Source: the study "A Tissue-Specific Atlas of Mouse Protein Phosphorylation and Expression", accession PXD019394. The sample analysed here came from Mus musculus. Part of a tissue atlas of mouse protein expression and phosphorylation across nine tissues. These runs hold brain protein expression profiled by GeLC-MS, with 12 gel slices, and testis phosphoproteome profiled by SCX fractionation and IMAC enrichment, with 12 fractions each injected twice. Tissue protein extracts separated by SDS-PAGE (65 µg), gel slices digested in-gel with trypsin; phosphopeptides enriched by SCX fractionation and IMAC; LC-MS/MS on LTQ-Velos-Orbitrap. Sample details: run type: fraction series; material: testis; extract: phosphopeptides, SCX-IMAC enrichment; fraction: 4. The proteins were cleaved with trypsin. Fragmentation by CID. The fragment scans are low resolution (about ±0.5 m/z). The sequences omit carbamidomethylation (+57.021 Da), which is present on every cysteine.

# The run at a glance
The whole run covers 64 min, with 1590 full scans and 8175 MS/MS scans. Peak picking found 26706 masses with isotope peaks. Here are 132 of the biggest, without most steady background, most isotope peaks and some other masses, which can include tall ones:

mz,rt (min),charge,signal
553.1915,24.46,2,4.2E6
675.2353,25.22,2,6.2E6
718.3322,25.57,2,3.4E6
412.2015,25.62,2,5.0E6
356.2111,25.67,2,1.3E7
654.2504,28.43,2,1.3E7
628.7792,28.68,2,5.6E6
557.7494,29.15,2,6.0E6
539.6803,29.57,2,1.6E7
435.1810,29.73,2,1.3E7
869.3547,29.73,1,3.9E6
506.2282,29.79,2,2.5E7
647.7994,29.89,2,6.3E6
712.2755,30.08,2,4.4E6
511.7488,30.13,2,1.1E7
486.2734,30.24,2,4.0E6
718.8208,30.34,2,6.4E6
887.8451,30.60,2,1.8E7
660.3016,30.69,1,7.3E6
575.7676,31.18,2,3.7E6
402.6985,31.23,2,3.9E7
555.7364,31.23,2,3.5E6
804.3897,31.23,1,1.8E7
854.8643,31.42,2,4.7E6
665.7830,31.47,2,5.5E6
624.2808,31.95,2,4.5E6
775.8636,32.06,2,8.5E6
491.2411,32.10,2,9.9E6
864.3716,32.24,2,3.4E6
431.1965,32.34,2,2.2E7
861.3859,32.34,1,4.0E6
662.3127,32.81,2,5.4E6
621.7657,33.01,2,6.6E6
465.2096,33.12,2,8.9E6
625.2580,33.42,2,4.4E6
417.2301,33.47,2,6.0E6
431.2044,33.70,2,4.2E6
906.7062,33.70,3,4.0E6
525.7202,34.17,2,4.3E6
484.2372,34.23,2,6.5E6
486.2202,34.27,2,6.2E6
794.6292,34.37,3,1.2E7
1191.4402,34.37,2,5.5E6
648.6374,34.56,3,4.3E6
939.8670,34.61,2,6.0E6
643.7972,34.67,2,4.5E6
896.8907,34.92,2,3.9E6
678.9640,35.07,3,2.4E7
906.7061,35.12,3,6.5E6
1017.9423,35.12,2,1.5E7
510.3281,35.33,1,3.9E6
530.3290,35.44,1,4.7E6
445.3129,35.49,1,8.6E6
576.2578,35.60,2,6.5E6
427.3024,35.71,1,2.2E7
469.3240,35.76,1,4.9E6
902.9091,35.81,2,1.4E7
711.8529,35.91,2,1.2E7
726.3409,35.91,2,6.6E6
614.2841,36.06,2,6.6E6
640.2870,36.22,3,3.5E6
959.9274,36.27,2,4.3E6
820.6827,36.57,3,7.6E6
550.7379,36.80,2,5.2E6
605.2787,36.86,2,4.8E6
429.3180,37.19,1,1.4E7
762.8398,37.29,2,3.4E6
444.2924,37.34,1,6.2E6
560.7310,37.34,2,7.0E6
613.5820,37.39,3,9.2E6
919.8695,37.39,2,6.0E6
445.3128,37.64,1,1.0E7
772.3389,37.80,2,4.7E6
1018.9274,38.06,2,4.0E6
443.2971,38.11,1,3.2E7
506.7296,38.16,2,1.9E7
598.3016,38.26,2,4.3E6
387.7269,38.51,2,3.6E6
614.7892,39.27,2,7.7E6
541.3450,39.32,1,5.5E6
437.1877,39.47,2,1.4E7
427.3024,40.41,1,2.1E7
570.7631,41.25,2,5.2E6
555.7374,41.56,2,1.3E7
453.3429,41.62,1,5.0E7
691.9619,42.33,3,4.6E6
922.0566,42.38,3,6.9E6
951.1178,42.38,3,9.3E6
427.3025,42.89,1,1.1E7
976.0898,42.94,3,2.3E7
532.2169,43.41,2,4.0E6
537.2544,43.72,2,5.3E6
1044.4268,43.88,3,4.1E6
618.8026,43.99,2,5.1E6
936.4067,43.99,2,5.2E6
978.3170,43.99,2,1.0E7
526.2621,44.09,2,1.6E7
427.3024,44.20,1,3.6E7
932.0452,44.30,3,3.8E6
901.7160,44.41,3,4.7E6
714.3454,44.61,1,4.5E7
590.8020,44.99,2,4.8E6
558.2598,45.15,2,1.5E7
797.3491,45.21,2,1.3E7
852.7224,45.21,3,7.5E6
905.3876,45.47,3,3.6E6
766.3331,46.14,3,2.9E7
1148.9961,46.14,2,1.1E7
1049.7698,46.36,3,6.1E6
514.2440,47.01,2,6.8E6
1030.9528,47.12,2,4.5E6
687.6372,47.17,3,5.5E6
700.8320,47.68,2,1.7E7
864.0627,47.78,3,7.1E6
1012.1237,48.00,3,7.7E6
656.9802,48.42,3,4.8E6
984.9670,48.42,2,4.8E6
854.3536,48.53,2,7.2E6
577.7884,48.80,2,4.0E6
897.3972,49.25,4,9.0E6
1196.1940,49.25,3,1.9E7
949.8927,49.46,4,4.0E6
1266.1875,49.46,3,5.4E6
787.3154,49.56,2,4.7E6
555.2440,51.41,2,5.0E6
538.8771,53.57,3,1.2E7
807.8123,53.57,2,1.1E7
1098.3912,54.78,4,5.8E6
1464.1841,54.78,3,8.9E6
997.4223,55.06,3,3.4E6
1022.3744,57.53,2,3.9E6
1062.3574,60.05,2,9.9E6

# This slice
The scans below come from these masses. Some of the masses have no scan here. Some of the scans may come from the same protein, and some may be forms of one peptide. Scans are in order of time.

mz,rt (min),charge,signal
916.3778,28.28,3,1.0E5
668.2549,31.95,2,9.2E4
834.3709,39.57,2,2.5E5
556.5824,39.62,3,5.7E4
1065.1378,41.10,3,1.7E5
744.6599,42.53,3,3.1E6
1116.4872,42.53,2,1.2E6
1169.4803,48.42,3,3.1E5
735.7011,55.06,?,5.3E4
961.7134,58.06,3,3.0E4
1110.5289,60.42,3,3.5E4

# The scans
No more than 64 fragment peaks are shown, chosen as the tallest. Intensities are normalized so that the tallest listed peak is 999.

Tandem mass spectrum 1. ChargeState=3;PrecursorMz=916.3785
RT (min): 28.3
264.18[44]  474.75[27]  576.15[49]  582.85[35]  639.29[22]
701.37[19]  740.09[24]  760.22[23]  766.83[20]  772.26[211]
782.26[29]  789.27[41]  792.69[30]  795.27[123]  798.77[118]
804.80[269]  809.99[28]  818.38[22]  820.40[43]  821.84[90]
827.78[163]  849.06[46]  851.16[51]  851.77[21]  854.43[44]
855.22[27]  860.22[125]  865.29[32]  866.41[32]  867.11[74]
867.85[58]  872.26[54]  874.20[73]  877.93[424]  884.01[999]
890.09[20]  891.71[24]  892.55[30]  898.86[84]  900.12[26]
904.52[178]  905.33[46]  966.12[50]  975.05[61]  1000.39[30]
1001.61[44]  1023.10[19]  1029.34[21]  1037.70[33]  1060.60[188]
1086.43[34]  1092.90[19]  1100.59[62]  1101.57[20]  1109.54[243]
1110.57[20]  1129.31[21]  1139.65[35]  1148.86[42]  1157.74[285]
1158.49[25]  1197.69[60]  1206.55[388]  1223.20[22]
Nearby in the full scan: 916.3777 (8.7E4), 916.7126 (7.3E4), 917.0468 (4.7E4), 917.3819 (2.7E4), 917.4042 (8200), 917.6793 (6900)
Top candidate: APS(ph)PPPTASNSS(ph)NSQSEKEDGAVSSR
Estimated confidence: 25%
Other possibilities: APS(ph)PPPTASNS(ph)SNSQSEKEDGAVSSR, probability 20%; APS(ph)PPPTASNSSNS(ph)QSEKEDGAVSSR, probability 20%; APS(ph)PPPTASNSSNSQS(ph)EKEDGAVSSR, probability 20%
Source protein: Mesoderm induction early response protein 1 (Mier1, Q5UAK0)
Annotation under the best match:
| m/z | ion |
|---|---|
| 820.40 | y8 |
| 975.05 | y18 2+ |
| 1109.54 | y21 2+ |
| 1206.55 | y23 2+ |
| 804.80 | y23 3+ |
| 1000.39 | b10 |
| 1086.43 | b20 2+ |
| 821.84 | y15-H2O 2+ |
| 798.77 | y23-H2O 3+ |
| 701.37 | b8-H3PO4 |
| 1037.70 | b20-H3PO4 2+ |
| 772.26 | y23-H3PO4 3+ or y22 3+ |
| 827.78 | y24-H3PO4 3+ or b16-NH3 2+ |
| 860.22 | y25-H3PO4 3+ or y24 3+ |
| 1060.60 | y21-H3PO4 2+ or y10-NH3 |
| 1157.74 | y23-H3PO4 2+ or y22 2+ |
| 884.01 | parent-H3PO4 3+ |

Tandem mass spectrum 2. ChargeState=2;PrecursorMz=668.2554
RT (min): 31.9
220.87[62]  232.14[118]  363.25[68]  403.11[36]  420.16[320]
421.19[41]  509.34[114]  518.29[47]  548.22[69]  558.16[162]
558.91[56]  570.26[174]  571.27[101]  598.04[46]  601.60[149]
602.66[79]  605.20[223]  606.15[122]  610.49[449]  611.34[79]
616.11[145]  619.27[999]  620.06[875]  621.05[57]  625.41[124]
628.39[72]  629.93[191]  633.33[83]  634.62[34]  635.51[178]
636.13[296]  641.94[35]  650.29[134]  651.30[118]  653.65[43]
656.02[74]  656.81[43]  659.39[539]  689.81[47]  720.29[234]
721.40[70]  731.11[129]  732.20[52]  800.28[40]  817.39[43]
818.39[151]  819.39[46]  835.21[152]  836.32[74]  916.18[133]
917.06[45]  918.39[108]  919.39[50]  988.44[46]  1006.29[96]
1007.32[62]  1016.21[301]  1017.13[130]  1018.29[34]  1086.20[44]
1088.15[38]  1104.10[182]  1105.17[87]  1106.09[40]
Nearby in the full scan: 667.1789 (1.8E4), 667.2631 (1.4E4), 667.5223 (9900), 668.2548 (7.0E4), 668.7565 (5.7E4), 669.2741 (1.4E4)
Top candidate: GYVT(ph)DDGQGMGR
Estimated confidence: 99%
Source protein: Fragile X messenger ribonucleoprotein 1 (Fmr1, P35922)
Annotation:
| m/z | ion |
|---|---|
| 232.14 | y2 |
| 420.16 | y4 |
| 548.22 | y5 |
| 605.20 | y6 |
| 720.29 | y7 |
| 835.21 | y8 |
| 1016.21 | y9 |
| 558.16 | y10 2+ |
| 220.87 | b2 |
| 616.11 | b5 |
| 731.11 | b6 |
| 916.18 | b8 |
| 918.39 | y9-H3PO4 |
| 509.34 | y10-H3PO4 2+ |
| 518.29 | b5-H3PO4 |
| 598.04 | b5-H2O |
| 1006.29 | b10-H3PO4 |
| 1086.20 | b10-H2O |
| 619.27 | parent-H3PO4 2+ |
| 659.39 | parent-H2O 2+ |
| 421.19 | y4 isotope |
| 721.40 | y7 isotope |
| 732.20 | b6 isotope |
| 836.32 | y8 isotope |
| 917.06 | b8 isotope |
| 919.39 | y9-H3PO4 isotope |
| 1007.32 | b10-H3PO4 isotope |
| 1017.13 | y9 isotope |

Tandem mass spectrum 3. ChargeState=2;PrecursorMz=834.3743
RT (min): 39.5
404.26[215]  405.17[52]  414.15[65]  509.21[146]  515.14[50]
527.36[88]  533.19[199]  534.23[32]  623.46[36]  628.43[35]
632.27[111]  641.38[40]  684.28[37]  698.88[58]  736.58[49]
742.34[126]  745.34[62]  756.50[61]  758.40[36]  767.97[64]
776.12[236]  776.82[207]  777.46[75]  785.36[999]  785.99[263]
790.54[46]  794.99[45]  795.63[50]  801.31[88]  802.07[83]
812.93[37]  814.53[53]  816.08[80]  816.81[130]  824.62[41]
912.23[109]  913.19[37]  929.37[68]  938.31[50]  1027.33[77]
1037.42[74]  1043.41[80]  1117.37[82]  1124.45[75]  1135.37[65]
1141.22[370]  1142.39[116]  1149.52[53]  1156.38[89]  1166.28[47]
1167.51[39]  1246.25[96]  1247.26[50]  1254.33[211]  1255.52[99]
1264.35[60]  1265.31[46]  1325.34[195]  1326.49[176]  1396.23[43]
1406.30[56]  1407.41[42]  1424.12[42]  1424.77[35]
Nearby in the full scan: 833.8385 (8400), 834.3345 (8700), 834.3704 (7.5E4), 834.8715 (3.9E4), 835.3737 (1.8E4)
Top candidate: SPSAALNDS(ph)LVECPK
Estimated confidence: 99%
Source protein: Centrosomal protein of 55 kDa (Cep55, Q8BT07)
Annotation:
| m/z | ion |
|---|---|
| 404.26 | y3 |
| 533.19 | y4 |
| 632.27 | y5 |
| 745.34 | y6 |
| 912.23 | y7 |
| 1027.33 | y8 |
| 1141.22 | y9 |
| 1254.33 | y10 |
| 1325.34 | y11 |
| 698.88 | y12 2+ |
| 742.34 | y13 2+ |
| 414.15 | b5 |
| 527.36 | b6 |
| 641.38 | b7 |
| 1135.37 | b11 |
| 1264.35 | b12 |
| 515.14 | y4-H2O |
| 929.37 | y8-H3PO4 |
| 1043.41 | y9-H3PO4 |
| 1124.45 | y9-NH3 |
| 1156.38 | y10-H3PO4 |
| 509.21 | b6-H2O |
| 938.31 | b10-H3PO4 |
| 1037.42 | b11-H3PO4 |
| 1117.37 | b11-H2O |
| 1166.28 | b12-H3PO4 |
| 1246.25 | b12-H2O |
| 785.36 | parent-H3PO4 2+ |
| 405.17 | y3 isotope |
| 534.23 | y4 isotope |
| 913.19 | y7 isotope |
| 1142.39 | y9 isotope |
| 1247.26 | b12-H2O isotope |
| 1255.52 | y10 isotope |
| 1265.31 | b12 isotope |

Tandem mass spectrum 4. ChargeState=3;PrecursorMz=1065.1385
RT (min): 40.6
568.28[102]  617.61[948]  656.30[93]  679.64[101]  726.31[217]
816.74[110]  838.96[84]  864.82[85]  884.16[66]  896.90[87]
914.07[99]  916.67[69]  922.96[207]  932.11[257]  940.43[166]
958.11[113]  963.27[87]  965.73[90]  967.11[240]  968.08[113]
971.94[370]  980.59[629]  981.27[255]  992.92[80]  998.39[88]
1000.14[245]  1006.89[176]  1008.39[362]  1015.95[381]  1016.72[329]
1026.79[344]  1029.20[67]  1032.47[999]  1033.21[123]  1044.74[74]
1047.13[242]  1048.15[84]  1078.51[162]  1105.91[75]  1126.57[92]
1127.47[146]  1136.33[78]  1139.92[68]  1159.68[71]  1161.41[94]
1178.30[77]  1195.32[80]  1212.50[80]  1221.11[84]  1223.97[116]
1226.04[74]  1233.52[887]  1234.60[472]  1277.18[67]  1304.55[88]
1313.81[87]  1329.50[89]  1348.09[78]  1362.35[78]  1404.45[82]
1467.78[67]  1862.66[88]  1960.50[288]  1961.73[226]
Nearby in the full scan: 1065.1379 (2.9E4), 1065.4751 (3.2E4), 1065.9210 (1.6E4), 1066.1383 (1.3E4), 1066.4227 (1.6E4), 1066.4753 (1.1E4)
Top candidate: AEPAS(ph)PDS(ph)PKGSSETETEPPVTLASGPAPAR
Estimated confidence: 70%
Other possibilities: AEPAS(ph)PDSPKGSS(ph)ETETEPPVTLASGPAPAR, probability 5%; AEPAS(ph)PDSPKGS(ph)SETETEPPVTLASGPAPAR, probability 5%
Source protein: Steroid hormone receptor ERR1 (Esrra, O08580), if the peptide is right
Annotation under the best match:
| m/z | ion |
|---|---|
| 568.28 | y6 |
| 726.31 | y8 |
| 940.43 | y10 |
| 1136.33 | y12 |
| 1233.52 | y13 |
| 617.61 | y13 2+ |
| 1139.92 | y23 2+ |
| 1223.97 | y24 2+ |
| 1329.50 | y26 2+ |
| 916.67 | b17 2+ |
| 1960.50 | b18 |
| 981.27 | b18 2+ |
| 1127.47 | b21 2+ |
| 1178.30 | b22 2+ |
| 1313.81 | b25 2+ |
| 816.74 | b16-H3PO4 2+ |
| 1862.66 | b18-H3PO4 |
| 932.11 | b18-H3PO4 2+ |
| 971.94 | b18-H2O 2+ |
| 1078.51 | b21-H3PO4 2+ |
| 1221.11 | b24-H3PO4 2+ |
| 1304.55 | b25-H2O 2+ |
| 1032.47 | parent-H3PO4 3+ |

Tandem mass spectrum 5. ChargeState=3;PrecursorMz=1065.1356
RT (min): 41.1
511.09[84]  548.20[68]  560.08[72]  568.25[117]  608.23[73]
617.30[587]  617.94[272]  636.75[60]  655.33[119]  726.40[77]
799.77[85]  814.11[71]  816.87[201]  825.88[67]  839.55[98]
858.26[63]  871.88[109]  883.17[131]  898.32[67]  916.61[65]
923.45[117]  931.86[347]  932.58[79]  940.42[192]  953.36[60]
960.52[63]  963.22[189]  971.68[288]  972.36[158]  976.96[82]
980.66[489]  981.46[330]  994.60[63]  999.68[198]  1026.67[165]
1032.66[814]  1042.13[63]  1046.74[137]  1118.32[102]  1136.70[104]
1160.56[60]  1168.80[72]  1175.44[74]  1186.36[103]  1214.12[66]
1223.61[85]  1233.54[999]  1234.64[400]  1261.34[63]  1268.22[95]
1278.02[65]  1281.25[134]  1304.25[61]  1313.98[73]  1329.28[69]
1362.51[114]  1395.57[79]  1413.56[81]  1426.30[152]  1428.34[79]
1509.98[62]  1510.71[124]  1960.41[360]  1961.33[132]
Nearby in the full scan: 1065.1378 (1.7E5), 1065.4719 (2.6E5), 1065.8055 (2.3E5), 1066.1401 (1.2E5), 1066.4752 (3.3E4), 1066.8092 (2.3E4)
Top candidate: AEPAS(ph)PDS(ph)PKGSSETETEPPVTLASGPAPAR
Estimated confidence: 50%
Other possibilities: AEPAS(ph)PDSPKGS(ph)SETETEPPVTLASGPAPAR, probability 15%; AEPAS(ph)PDSPKGSS(ph)ETETEPPVTLASGPAPAR, probability 15%; AEPAS(ph)PDSPKGSSET(ph)ETEPPVTLASGPAPAR, probability 10%
Source protein: Steroid hormone receptor ERR1 (Esrra, O08580)
Annotation under the best match:
| m/z | ion |
|---|---|
| 511.09 | y5 |
| 568.25 | y6 |
| 655.33 | y7 |
| 726.40 | y8 |
| 839.55 | y9 |
| 940.42 | y10 |
| 1136.70 | y12 |
| 1233.54 | y13 |
| 617.30 | y13 2+ |
| 1362.51 | y14 |
| 1223.61 | y24 2+ |
| 1281.25 | y25 2+ |
| 1413.56 | y27 2+ |
| 916.61 | b17 2+ |
| 1960.41 | b18 |
| 1313.98 | b25 2+ |
| 1426.30 | b28 2+ |
| 1509.98 | b30 2+ |
| 923.45 | y10-NH3 |
| 1186.36 | b12-H3PO4 |
| 816.87 | b16-H3PO4 2+ |
| 931.86 | b18-H3PO4 2+ |
| 971.68 | b18-H2O 2+ |
| 1118.32 | b21-H2O 2+ |
| 1168.80 | b22-H2O 2+ |
| 980.66 | b18 2+ or b19-H3PO4 2+ |
| 1032.66 | parent-H3PO4 3+ |
| 1961.33 | b18 isotope |

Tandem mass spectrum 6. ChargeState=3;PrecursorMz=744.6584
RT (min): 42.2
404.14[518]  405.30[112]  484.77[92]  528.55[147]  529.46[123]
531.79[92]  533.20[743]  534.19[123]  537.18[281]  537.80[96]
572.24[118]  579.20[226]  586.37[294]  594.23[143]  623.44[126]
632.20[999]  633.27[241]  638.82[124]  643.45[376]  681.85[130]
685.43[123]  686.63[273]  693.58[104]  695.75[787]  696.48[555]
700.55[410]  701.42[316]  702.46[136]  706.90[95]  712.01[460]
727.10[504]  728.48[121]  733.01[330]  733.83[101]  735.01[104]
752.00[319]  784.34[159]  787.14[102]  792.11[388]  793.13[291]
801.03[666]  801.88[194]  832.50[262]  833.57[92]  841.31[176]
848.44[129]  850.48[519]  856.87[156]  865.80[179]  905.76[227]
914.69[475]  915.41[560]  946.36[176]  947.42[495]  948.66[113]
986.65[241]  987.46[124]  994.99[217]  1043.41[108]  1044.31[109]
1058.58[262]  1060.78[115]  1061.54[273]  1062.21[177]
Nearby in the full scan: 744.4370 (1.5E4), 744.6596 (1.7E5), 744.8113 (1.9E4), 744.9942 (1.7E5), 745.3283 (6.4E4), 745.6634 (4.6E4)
Against scan 3, the neutral mass is about 564.22 Da heavier. Shared peaks include scan 3's y3, y4 and y5.
Top candidate: ATS(ph)PKS(ph)PSAALNDSLVECPK
Estimated confidence: 65%
Other possibilities: AT(ph)SPKS(ph)PSAALNDSLVECPK, probability 10%; AT(ph)S(ph)PKSPSAALNDSLVECPK, probability 10%; ATS(ph)PKSPS(ph)AALNDSLVECPK, probability 5%
Source protein: Centrosomal protein of 55 kDa (Cep55, Q8BT07)
Annotation under the best match:
| m/z | ion |
|---|---|
| 404.14 | y3 |
| 533.20 | y4 |
| 632.20 | y5 |
| 832.50 | y7 |
| 947.42 | y8 |
| 1061.54 | y9 |
| 623.44 | y11 2+ |
| 586.37 | b11 2+ |
| 643.45 | b12 2+ |
| 700.55 | b13 2+ |
| 801.03 | b15 2+ |
| 850.48 | b16 2+ |
| 914.69 | b17 2+ |
| 594.23 | b12-H3PO4 2+ |
| 752.00 | b15-H3PO4 2+ |
| 537.18 | b11-H3PO4 2+ or a5 |
| 1043.41 | b19 2+ or y9-H2O |
| 712.01 | parent-H3PO4 3+ |
| 405.30 | y3 isotope |
| 534.19 | y4 isotope |
| 633.27 | y5 isotope |
| 833.57 | y7 isotope |

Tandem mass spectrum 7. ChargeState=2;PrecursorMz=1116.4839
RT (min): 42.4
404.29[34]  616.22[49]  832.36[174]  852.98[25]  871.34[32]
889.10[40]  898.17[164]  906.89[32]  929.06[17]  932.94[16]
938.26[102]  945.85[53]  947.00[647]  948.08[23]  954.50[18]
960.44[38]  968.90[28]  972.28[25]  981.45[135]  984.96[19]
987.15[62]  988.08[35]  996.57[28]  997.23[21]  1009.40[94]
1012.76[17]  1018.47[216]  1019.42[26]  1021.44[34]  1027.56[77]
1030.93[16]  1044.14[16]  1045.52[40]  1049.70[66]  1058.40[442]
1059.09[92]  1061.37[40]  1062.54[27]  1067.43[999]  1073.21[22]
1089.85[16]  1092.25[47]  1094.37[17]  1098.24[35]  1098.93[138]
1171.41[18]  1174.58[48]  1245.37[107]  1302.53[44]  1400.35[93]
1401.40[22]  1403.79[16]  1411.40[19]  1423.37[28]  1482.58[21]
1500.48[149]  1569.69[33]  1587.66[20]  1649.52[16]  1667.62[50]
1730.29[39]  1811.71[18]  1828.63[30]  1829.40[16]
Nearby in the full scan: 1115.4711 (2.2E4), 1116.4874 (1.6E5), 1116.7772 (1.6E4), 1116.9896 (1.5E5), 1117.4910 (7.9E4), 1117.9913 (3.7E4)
Top candidate: ATS(ph)PKS(ph)PSAALNDSLVECPK
Estimated confidence: 95%
Source protein: Centrosomal protein of 55 kDa (Cep55, Q8BT07)
Annotation:
| m/z | ion |
|---|---|
| 832.36 | y7 |
| 1061.37 | y9 |
| 1174.58 | y10 |
| 1245.37 | y11 |
| 1500.48 | y14 |
| 1667.62 | y15 |
| 987.15 | b9 |
| 1058.40 | b10 |
| 1400.35 | b13 |
| 1828.63 | b17 |
| 1482.58 | y14-H2O |
| 1569.69 | y15-H3PO4 |
| 1649.52 | y15-H2O |
| 981.45 | y18-H3PO4 2+ |
| 1021.44 | y18-H2O 2+ |
| 898.17 | b8-H2O |
| 889.10 | b9-H3PO4 |
| 960.44 | b10-H3PO4 |
| 1073.21 | b11-H3PO4 |
| 1302.53 | b13-H3PO4 |
| 945.85 | b18-H3PO4 2+ |
| 938.26 | y17-H2O 2+ or y17-NH3 2+ |
| 947.00 | y17 2+ or y8 |
| 1067.43 | parent-H3PO4 2+ |
| 988.08 | b9 isotope |
| 1062.54 | y9 isotope |
| 1401.40 | b13 isotope |

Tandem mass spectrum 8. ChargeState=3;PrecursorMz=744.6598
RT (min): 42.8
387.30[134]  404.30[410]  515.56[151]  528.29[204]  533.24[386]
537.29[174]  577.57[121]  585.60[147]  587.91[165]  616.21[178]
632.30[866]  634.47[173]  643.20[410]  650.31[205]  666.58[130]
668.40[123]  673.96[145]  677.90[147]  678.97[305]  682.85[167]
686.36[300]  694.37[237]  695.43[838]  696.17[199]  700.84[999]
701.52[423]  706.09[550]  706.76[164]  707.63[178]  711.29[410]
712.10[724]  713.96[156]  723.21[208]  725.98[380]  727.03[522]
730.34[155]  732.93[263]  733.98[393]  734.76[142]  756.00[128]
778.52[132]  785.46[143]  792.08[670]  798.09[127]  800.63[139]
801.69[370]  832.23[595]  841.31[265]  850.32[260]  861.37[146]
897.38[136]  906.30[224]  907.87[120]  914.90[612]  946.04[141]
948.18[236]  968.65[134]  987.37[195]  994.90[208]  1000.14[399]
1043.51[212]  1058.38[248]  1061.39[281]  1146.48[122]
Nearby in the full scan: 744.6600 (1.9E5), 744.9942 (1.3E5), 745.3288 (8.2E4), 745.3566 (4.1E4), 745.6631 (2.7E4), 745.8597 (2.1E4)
Same neutral mass as scan 7, at another charge and at about the same time. Shared peaks include that scan's b9, b10, y7 and y9.
Top candidate: ATS(ph)PKS(ph)PSAALNDSLVECPK
Estimated confidence: 70%
Other possibilities: AT(ph)SPKS(ph)PSAALNDSLVECPK, probability 10%; ATS(ph)PKSPS(ph)AALNDSLVECPK, probability 10%; AT(ph)S(ph)PKSPSAALNDSLVECPK, probability 5%
Source protein: Centrosomal protein of 55 kDa (Cep55, Q8BT07)
Annotation under the best match:
| m/z | ion |
|---|---|
| 404.30 | y3 |
| 533.24 | y4 |
| 632.30 | y5 |
| 832.23 | y7 |
| 1061.39 | y9 |
| 587.91 | y10 2+ |
| 987.37 | b9 |
| 1058.38 | b10 |
| 643.20 | b12 2+ |
| 700.84 | b13 2+ |
| 850.32 | b16 2+ |
| 914.90 | b17 2+ |
| 785.46 | y15-H3PO4 2+ |
| 695.43 | b14-H3PO4 2+ |
| 801.69 | b16-H3PO4 2+ |
| 946.04 | b18-H3PO4 2+ |
| 537.29 | b11-H3PO4 2+ or a5 |
| 994.90 | b18 2+ or b19-H3PO4 2+ |
| 1043.51 | b19 2+ or y9-H2O |
| 712.10 | parent-H3PO4 3+ |

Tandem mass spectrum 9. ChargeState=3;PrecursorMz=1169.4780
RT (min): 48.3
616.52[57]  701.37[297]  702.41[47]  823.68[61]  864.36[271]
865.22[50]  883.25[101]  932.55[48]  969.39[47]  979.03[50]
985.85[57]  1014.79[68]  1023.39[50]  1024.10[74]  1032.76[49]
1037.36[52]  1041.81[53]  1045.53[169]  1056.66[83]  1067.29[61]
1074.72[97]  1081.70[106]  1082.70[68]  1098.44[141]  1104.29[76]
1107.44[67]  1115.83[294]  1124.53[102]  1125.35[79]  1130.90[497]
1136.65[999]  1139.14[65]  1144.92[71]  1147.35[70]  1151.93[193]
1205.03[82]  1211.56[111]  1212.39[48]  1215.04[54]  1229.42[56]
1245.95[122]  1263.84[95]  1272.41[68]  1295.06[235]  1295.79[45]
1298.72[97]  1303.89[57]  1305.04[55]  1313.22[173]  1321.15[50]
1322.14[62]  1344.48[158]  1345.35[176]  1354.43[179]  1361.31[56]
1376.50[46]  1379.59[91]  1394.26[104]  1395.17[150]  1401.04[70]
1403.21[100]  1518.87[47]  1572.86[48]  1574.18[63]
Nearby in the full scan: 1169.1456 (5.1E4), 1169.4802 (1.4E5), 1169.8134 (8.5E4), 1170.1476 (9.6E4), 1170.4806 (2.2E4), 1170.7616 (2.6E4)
Top candidate: NLNNSNLFS(ph)PVNHDSEDLAS(ph)PSEYPENGER picked at isotope +1
Estimated confidence: 55%
Other possibilities: NLNNSNLFS(ph)PVNHDSEDLASPS(ph)EYPENGER picked at isotope +1, probability 20%
Source protein: Nuclear pore complex protein Nup98-Nup96 (Nup98, Q6PFD9), if the peptide is right
Annotation under the best match:
| m/z | ion |
|---|---|
| 701.37 | y6 |
| 864.36 | y7 |
| 1344.48 | y11 |
| 1056.66 | y18 2+ |
| 1211.56 | y21 2+ |
| 1295.06 | y22 2+ |
| 1081.70 | b19 2+ |
| 1403.21 | b24 2+ |
| 1245.95 | y22-H3PO4 2+ |
| 883.25 | b16-H3PO4 2+ |
| 1032.76 | b19-H3PO4 2+ |
| 1115.83 | b20-H3PO4 2+ |
| 1272.41 | b23-H3PO4 2+ |
| 1354.43 | b24-H3PO4 2+ |
| 1394.26 | b24-H2O 2+ |
| 1136.65 | parent-H3PO4 3+ |
| 702.41 | y6 isotope |
| 865.22 | y7 isotope |

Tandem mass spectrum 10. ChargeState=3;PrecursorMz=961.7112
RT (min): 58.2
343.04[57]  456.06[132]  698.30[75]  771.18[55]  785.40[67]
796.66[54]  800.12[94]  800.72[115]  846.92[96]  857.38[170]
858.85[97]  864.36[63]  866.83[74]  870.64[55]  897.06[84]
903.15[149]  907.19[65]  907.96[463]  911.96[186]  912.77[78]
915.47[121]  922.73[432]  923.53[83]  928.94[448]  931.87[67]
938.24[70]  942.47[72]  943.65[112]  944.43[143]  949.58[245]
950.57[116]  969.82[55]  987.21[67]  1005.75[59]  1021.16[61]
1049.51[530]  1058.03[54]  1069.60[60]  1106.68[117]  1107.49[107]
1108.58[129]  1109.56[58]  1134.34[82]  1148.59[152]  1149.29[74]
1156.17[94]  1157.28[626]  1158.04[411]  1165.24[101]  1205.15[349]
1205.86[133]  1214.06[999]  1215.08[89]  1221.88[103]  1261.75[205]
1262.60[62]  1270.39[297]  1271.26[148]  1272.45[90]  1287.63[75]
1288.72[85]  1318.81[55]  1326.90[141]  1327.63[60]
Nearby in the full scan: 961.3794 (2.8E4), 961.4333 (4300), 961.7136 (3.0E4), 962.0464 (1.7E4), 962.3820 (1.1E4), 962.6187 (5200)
Top candidate: DNLLLTDGLLTNGFHS(ph)CES(ph)DDDDR picked at isotope +1
Estimated confidence: 95%
Source protein: NAD-dependent protein deacetylase sirtuin-1 (Sirt1, Q923E4)
Annotation:
| m/z | ion |
|---|---|
| 698.30 | y10 2+ |
| 800.72 | y12 2+ |
| 857.38 | y13 2+ |
| 907.96 | y14 2+ |
| 1021.16 | y16 2+ |
| 1049.51 | y17 2+ |
| 1106.68 | y18 2+ |
| 1157.28 | y19 2+ |
| 1214.06 | y20 2+ |
| 1270.39 | y21 2+ |
| 1326.90 | y22 2+ |
| 343.04 | b3 |
| 456.06 | b4 |
| 785.40 | b7 |
| 858.85 | y14-H3PO4 2+ |
| 915.47 | y15-H3PO4 2+ |
| 1058.03 | y18-H3PO4 2+ |
| 1108.58 | y19-H3PO4 2+ |
| 1148.59 | y19-H2O 2+ |
| 1165.24 | y20-H3PO4 2+ |
| 1205.15 | y20-H2O 2+ |
| 928.94 | parent-H3PO4 3+ |

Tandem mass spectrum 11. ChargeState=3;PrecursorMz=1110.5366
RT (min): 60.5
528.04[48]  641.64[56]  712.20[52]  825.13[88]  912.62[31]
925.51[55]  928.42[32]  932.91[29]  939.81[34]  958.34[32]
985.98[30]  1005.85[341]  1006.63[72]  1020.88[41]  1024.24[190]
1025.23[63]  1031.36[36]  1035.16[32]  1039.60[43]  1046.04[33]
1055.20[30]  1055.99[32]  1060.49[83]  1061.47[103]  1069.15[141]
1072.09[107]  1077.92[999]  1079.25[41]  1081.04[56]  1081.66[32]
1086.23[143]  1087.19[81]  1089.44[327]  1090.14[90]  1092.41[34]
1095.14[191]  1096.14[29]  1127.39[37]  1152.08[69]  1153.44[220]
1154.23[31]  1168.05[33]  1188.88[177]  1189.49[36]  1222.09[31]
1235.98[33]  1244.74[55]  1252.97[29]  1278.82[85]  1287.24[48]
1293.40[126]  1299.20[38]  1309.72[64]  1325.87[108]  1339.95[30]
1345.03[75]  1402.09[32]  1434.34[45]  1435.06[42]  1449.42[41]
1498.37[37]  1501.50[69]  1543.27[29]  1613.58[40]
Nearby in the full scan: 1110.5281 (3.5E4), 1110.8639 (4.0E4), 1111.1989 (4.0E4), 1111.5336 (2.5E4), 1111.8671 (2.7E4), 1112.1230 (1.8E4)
Top candidate: (ac)-ADEVALALQAAGS(ph)PSAAAAMEAASQPADEPLRK
Estimated confidence: 80%
Other possibilities: (ac)-ADEVALALQAAGSPSAAAAMEAAS(ph)QPADEPLRK, probability 5%; (ac)-ADEVALALQAAGSPS(ph)AAAAMEAASQPADEPLRK, probability 5%
Source protein: NAD-dependent protein deacetylase sirtuin-1 (Sirt1, Q923E4)
Annotation under the best match:
| m/z | ion |
|---|---|
| 641.64 | y12 2+ |
| 1613.58 | y15 |
| 1005.85 | y20 2+ |
| 1089.44 | y21 2+ |
| 1153.44 | y23 2+ |
| 1188.88 | y24 2+ |
| 1252.97 | y25 2+ |
| 528.04 | b5 |
| 712.20 | b7 |
| 825.13 | b8 |
| 1069.15 | y22-H3PO4 2+ |
| 1086.23 | b23-H2O 2+ |
| 1090.14 | b24-H3PO4 2+ |
| 1543.27 | b32-H3PO4 2+ |
| 1024.24 | b10 or b21 2+ |
| 1095.14 | b23 2+ or b11 |
| 1077.92 | parent-H3PO4 3+ |

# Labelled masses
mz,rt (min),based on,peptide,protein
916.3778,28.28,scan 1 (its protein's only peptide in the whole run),APS(ph)PPPTASNSS(ph)NSQSEKEDGAVSSR (site uncertain),Mier1 (rests on one peptide)
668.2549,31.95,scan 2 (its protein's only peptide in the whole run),GYVT(ph)DDGQGMGR,Fmr1 (rests on one peptide)
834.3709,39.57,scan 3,SPSAALNDS(ph)LVECPK,Cep55
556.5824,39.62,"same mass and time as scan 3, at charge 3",SPSAALNDS(ph)LVECPK,Cep55
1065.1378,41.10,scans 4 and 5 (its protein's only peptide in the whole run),AEPAS(ph)PDS(ph)PKGSSETETEPPVTLASGPAPAR (uncertain),"Esrra, if the peptide is right (rests on one peptide)"
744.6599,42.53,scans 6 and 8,ATS(ph)PKS(ph)PSAALNDSLVECPK (site uncertain),Cep55
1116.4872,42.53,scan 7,ATS(ph)PKS(ph)PSAALNDSLVECPK,Cep55
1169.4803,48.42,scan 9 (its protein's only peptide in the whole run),NLNNSNLFS(ph)PVNHDSEDLAS(ph)PSEYPENGER picked at isotope +1 (uncertain),"Nup98, if the peptide is right (rests on one peptide)"
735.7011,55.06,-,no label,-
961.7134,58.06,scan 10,DNLLLTDGLLTNGFHS(ph)CES(ph)DDDDR picked at isotope +1,Sirt1
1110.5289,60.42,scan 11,(ac)-ADEVALALQAAGS(ph)PSAAAAMEAASQPADEPLRK (site uncertain),Sirt1

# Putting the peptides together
- Scans 3, 6, 7 and 8: 2 peptides of Centrosomal protein of 55 kDa (Cep55, Q8BT07). These scans cover residues 421-440 of its 462 residues.
- Scans 10 and 11: 2 peptides of NAD-dependent protein deacetylase sirtuin-1 (Sirt1, Q923E4). These scans cover residues 2-34 and 136-159 of its 737 residues.